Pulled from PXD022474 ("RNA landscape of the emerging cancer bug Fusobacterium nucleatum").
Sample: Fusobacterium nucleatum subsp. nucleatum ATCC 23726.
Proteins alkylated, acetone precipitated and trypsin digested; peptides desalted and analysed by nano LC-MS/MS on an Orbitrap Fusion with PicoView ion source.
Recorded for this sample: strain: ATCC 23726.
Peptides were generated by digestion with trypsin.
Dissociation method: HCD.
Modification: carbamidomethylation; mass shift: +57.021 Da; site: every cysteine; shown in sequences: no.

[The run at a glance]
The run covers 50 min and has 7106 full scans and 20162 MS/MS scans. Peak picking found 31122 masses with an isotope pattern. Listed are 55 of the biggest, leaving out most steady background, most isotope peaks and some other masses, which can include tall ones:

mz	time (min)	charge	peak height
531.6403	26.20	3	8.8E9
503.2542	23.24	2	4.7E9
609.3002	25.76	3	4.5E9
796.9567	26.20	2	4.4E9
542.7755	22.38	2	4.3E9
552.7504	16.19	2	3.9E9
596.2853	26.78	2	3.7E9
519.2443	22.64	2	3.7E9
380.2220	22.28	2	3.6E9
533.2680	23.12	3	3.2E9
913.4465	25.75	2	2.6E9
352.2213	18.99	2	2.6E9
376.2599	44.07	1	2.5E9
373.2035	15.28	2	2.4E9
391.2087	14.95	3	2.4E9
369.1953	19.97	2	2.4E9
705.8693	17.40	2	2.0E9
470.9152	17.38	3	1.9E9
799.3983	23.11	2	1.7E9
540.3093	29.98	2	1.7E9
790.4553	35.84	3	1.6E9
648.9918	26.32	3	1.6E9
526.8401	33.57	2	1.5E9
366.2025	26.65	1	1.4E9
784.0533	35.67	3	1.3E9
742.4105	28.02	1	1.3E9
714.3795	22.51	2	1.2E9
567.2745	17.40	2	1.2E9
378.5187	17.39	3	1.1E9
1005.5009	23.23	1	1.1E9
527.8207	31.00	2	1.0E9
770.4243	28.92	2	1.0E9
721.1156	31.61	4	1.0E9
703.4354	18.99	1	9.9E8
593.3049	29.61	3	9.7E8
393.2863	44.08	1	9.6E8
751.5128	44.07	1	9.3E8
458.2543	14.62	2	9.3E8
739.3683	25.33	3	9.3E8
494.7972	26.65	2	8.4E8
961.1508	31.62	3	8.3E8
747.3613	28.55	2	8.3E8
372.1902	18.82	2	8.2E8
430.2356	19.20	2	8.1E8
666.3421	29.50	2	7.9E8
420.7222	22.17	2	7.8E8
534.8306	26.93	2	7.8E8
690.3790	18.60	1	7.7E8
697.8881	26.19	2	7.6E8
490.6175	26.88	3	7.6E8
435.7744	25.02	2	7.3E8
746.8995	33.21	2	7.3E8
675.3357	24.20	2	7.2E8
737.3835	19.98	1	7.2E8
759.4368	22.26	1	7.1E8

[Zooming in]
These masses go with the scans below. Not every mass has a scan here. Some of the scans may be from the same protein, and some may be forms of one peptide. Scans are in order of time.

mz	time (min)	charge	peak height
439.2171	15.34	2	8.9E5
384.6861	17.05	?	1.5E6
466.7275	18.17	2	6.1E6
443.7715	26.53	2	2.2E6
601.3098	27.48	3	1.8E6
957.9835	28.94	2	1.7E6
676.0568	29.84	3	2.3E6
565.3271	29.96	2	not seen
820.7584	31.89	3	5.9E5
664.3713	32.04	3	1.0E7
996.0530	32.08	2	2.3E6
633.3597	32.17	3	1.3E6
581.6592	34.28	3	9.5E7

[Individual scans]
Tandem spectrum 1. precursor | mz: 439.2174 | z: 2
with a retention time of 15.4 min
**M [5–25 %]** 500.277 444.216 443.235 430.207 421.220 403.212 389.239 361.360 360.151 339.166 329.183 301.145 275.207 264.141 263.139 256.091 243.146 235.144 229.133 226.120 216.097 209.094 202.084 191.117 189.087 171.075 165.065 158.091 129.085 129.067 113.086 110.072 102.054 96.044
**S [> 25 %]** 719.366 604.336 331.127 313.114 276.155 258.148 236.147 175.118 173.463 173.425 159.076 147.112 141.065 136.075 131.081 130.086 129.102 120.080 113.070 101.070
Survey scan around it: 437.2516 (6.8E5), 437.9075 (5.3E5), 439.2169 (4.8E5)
Assignment: GTDSQIEK
Conf.: fairly confident, 85%
Assigned peaks: imm Q 101.070 | imm E 102.054 | y1-H2O 129.102 | y1-NH3 130.086 | a2 131.081 | b2-H2O 141.065 | y1 147.112 | b2 159.076 | b3-H2O 256.091 | y2-H2O 258.148 | y2 276.155 | int DSQ-H2O 313.114 | int SQI 329.183 | int DSQ 331.127 | y3 389.239 | parent-H2O^2 430.207 | y4-NH3 500.277 | y5 604.336 | y6 719.366

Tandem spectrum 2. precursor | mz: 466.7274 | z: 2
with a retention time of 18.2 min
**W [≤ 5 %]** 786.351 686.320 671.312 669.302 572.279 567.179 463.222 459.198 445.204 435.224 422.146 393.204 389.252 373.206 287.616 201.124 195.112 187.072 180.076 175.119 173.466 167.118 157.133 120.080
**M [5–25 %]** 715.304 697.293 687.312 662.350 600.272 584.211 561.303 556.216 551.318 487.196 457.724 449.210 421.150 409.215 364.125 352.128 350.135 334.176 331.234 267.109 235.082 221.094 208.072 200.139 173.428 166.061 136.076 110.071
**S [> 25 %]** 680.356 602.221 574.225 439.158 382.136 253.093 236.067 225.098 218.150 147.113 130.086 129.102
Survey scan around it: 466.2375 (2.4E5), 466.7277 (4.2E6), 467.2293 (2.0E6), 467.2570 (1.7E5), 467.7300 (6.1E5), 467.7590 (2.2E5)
Assignment: DHEGYLAK
Conf.: confident, 99%
Assigned peaks: imm H 110.071 | y1-H2O 129.102 | y1-NH3 130.086 | imm Y 136.076 | y1 147.113 | int EG 187.072 | y2-H2O 200.139 | y2-NH3 201.124 | y2 218.150 | a2 225.098 | b2-H2O 235.082 | b2 253.093 | int HE 267.109 | y3 331.234 | int GYL 334.176 | int EGY 350.135 | b3-H2O 364.125 | b3 382.136 | y7^2 409.215 | b4-H2O 421.150 | b4 439.158 | parent-H2O^2 457.724 | int EGYL 463.222 | int HEGY 487.196 | y5 551.318 | a5 574.225 | b5-H2O 584.211 | b5 602.221 | y6-H2O 662.350 | y6 680.356 | a6 687.312 | b6-H2O 697.293 | b6 715.304

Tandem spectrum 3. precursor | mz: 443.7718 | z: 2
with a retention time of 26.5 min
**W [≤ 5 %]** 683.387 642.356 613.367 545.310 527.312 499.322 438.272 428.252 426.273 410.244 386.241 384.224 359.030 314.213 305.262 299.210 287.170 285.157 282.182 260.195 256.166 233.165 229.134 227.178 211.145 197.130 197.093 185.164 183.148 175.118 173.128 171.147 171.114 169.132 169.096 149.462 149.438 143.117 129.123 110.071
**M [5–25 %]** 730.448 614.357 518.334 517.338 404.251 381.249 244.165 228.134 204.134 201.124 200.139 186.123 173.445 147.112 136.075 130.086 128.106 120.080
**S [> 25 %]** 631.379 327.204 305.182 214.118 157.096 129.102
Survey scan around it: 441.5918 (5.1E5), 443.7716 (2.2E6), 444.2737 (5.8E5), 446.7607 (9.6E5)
Assignment: GVVNLVTGK
Conf.: confident, 99%
Assigned peaks: a2 129.102 | y1-NH3 130.086 | y1 147.112 | b2 157.096 | int VT-CO 173.128 | y2-H2O 186.123 | int NL-CO 200.139 | int VT 201.124 | y2 204.134 | int VN 214.118 | int NL 228.134 | b3 256.166 | y3-H2O 287.170 | y3 305.182 | int VNL 327.204 | y4-H2O 386.241 | y4 404.251 | int VVNL 426.273 | int NLVT 428.252 | y5-H2O 499.322 | y5 517.338 | y6-H2O 613.367 | y6-NH3 614.357 | y6 631.379 | y7 730.448

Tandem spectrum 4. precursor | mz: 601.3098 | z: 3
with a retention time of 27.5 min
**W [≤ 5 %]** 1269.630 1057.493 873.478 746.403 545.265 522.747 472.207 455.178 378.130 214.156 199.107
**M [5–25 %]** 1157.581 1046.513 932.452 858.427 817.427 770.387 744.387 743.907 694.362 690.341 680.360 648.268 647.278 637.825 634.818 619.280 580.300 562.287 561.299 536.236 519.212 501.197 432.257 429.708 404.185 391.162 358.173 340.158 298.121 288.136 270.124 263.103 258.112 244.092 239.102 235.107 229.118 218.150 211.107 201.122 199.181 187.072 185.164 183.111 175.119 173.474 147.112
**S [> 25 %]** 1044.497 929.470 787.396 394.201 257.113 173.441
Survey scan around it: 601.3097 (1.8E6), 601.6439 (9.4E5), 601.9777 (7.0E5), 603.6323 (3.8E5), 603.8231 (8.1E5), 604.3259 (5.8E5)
Relative to scan 2, the neutral mass is about 869.47 Da heavier. Shared peaks include that scan's y1, y2 and y6.
Assignment: EWVIDVKDHEGYLAK
Conf.: fairly confident, 90%
Assigned peaks: y1 147.112 | y2-NH3 201.122 | y2 218.150 | a2 288.136 | b2-H2O 298.121 | y10^2 580.300 | y11^2 637.825 | y6 680.360 | y12^2 694.362 | y13^2 743.907 | y7 817.427 | y8 932.452

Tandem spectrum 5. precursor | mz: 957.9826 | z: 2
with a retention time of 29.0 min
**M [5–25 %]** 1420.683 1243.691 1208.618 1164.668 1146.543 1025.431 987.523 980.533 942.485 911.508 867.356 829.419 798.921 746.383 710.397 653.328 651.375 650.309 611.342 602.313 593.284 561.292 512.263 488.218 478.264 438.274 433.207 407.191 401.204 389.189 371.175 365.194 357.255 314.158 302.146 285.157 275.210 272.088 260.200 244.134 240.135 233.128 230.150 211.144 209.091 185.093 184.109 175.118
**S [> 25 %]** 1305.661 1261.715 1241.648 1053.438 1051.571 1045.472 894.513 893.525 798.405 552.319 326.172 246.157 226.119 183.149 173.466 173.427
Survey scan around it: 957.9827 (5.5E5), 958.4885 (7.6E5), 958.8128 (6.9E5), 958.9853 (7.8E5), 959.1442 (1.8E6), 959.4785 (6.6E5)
Assignment: IGNPLDPTTIM(+15.99)GSQIDAR
Conf.: fairly confident, 90%
Assigned peaks: y1 175.118 | y2 246.157 | b3 285.157 | b5-NH3 478.264 | y12^2 653.328 | y7 746.383 | y8-CH4SO 829.419 | b12-H2O 1208.618 | y12-CH4SO 1241.648 | y12 1305.661 | y13 1420.683

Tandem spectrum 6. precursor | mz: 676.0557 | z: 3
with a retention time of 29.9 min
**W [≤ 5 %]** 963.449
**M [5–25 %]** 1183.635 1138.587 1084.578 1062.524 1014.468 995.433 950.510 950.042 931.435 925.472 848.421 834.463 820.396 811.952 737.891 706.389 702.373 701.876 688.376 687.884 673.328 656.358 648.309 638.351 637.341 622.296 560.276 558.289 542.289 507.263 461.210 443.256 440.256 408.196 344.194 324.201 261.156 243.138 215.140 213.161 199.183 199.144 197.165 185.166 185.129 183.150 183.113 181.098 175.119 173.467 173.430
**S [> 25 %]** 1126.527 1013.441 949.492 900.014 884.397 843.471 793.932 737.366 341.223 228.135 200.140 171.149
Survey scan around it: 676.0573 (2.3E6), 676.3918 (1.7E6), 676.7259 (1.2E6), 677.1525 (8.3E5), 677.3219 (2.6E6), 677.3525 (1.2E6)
Assignment: KVIVIAEEIVTEEEIRR
Conf.: leaning, 80%
Assigned peaks: y1 175.119 | y8-H2O^2 507.263 | y10^2 637.341 | y11^2 701.876 | y11^2 13C 702.373 | y12^2 737.366 | y13^2 793.932 | y14-H2O^2 834.463 | y14^2 843.471 | y15^2 900.014

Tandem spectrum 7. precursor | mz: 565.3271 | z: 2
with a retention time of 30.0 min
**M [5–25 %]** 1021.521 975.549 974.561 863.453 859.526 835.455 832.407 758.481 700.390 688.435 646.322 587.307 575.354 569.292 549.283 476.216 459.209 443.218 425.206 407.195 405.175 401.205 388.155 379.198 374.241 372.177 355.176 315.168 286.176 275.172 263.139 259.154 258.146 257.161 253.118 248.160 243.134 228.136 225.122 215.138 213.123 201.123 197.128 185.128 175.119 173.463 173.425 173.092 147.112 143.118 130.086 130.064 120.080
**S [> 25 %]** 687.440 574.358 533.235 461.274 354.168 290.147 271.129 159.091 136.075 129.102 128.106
Assignment: (+42.01)-LDTAIISVQK
Conf.: fairly confident, 85%
Assigned peaks: a1 128.106 | y1-H2O 129.102 | y1-NH3 130.086 | y1 147.112 | int TA 173.092 | int AI 185.128 | int IS 201.123 | int VQ 228.136 | a2 243.134 | b2-H2O 253.118 | y2-H2O 257.161 | y2-NH3 258.146 | b2 271.129 | y2 275.172 | int TAI 286.176 | int SVQ 315.168 | b3-H2O 354.168 | b3 372.177 | y3 374.241 | int DTAI 401.205 | b4-H2O 425.206 | b4 443.218 | y4 461.274 | y5 574.358 | y6 687.440 | y7 758.481 | y8 859.526 | y9 974.561

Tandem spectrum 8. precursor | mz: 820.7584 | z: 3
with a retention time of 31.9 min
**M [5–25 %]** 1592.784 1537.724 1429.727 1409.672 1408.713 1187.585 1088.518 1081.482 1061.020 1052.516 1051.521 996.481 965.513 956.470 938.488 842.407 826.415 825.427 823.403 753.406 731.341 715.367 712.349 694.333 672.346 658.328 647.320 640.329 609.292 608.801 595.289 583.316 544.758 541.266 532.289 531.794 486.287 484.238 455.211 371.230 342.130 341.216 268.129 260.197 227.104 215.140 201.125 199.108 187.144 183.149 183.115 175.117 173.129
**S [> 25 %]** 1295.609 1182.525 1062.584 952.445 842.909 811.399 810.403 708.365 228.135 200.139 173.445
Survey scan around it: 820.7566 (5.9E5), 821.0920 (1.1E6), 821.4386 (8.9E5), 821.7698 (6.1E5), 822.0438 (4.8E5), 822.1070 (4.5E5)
Assignment: NILPIDEKEILTEEDIEQYR
Conf.: confident, 99%
Assigned peaks: y1 175.117 | a2 200.139 | b2 228.135 | b3 341.216 | int KEI 371.230 | int PIDE 455.211 | b10^2 583.316 | y4 595.289 | y5 708.365 | int PIDEKE 712.349 | y6 823.403 | y7 952.445 | y17-H2O^2 1051.521 | y8 1081.482 | y9 1182.525 | y10 1295.609 | y11 1408.713 | y12 1537.724

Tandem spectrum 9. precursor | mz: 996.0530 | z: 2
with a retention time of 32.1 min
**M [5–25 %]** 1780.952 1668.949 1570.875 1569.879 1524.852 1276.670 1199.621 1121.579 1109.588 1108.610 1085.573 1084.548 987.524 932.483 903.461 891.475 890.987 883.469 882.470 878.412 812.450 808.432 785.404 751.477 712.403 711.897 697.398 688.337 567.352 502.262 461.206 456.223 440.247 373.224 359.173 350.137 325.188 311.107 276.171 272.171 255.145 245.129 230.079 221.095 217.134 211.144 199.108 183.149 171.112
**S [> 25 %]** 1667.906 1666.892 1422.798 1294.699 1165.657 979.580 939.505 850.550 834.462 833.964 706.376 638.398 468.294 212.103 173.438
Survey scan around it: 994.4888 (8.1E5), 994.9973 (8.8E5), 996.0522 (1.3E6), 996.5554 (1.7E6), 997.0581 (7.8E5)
Assignment: IPNPFKEGEEVIAVPVPR
Conf.: confident, 99%
Assigned peaks: int AV 171.112 | a2 183.149 | b2 211.144 | int PN 212.103 | int PF-CO 217.134 | int PF 245.129 | y2-NH3 255.145 | y2 272.171 | int FK 276.171 | b3 325.188 | int NPF 359.173 | int PFK 373.224 | int PNPF 456.223 | y4 468.294 | int PFKE 502.262 | y5 567.352 | y6 638.398 | b6 697.398 | y13^2 711.897 | y13^2 13C 712.403 | y7 751.477 | b7-H2O 808.432 | y15^2 833.964 | y15^2 13C 834.462 | y8 850.550 | y16-NH3^2 882.470 | b8 883.469 | y16^2 890.987 | y17^2 939.505 | y9 979.580 | parent-NH3^2 987.524 | y11 1165.657 | y12-H2O 1276.670 | y12 1294.699 | y13 1422.798 | y14 1569.879 | y14 13C 1570.875 | y15 1666.892 | y15 13C 1667.906 | y16 1780.952

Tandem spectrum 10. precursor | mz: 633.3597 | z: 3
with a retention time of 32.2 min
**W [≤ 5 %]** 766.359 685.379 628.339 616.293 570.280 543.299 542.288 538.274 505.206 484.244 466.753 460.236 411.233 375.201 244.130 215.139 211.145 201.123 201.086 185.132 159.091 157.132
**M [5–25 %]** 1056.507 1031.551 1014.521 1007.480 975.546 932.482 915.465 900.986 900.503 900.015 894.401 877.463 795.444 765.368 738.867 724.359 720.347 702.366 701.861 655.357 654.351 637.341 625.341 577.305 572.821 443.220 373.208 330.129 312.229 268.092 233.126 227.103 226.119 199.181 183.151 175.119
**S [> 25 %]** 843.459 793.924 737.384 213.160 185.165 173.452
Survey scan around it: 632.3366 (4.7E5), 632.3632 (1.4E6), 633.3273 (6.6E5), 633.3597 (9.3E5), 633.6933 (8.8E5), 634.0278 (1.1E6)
Assignment: VIVIAEEIVTEEEIRR
Conf.: confident, 99%
Assigned peaks: y1 175.119 | a2 185.165 | int AE 201.086 | int VT 201.123 | b2 213.160 | b3 312.229 | int AEE 330.129 | y9^2 572.821 | y10-H2O^2 628.339 | y10^2 637.341 | y11^2 701.861 | y11^2 13C 702.366 | y12^2 737.384 | y13^2 793.924 | y14^2 843.459 | y7 932.482 | y8-NH3 1014.521 | y8 1031.551

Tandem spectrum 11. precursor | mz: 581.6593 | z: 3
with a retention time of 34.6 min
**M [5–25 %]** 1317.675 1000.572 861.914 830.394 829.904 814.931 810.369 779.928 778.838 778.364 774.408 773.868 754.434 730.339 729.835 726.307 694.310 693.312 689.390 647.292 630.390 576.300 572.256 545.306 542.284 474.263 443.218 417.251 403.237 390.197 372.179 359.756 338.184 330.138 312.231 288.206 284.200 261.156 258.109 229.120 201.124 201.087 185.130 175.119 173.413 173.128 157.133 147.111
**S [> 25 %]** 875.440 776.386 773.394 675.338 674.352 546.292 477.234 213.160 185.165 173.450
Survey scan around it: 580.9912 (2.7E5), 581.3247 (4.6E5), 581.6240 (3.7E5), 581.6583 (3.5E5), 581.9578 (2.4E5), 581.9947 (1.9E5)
Assignment: VIVIAEEIVTEEEIR picked at isotope +1
Conf.: confident, 99%
Assigned peaks: y1 175.119 | a2 185.165 | b2 213.160 | int VIA 284.200 | y2 288.206 | b3 312.231 | int EEI 372.179 | y3 417.251 | int IAEE 443.218 | y4 546.292 | y5 675.338 | b7 754.434 | y6 776.386 | y7 875.440 | y11 1317.675

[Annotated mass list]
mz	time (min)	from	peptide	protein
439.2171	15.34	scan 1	GTDSQIEK	Heme chaperone HemW (D5RAH0)
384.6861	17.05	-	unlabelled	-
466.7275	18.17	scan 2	DHEGYLAK	gctA
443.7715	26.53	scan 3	GVVNLVTGK	aldA
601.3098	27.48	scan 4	EWVIDVKDHEGYLAK	gctA
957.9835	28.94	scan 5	IGNPLDPTTIM(+15.99)GSQIDAR	aldA
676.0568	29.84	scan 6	KVIVIAEEIVTEEEIRR (uncertain)	gctA, if the peptide is right
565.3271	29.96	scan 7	(+42.01)-LDTAIISVQK	gctA
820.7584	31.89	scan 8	NILPIDEKEILTEEDIEQYR	Heme chaperone HemW (D5RAH0)
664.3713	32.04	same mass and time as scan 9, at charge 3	IPNPFKEGEEVIAVPVPR	gctA
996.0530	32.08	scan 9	IPNPFKEGEEVIAVPVPR	gctA
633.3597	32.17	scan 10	VIVIAEEIVTEEEIRR	gctA
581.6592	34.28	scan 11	VIVIAEEIVTEEEIR picked at isotope +1	gctA

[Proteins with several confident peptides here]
- Scans 1 and 8: 2 peptides of Heme chaperone HemW (HMPREF0397_0205, D5RAH0). These scans cover residues 28-35 and 290-309 of its 367 residues.
- Scans 2, 4, 7, 9, 10 and 11: 6 peptides of Glutaconate CoA-transferase subunit A (gctA, D5RC25). These scans cover residues 156-183, 209-224 and 281-295 of its 321 residues. Scan 6 may belong here too.
- Scans 3 and 5: 2 peptides of Aldehyde dehydrogenase (NAD) family protein (aldA, D5RD92). These scans cover residues 201-209 and 315-332 of its 491 residues.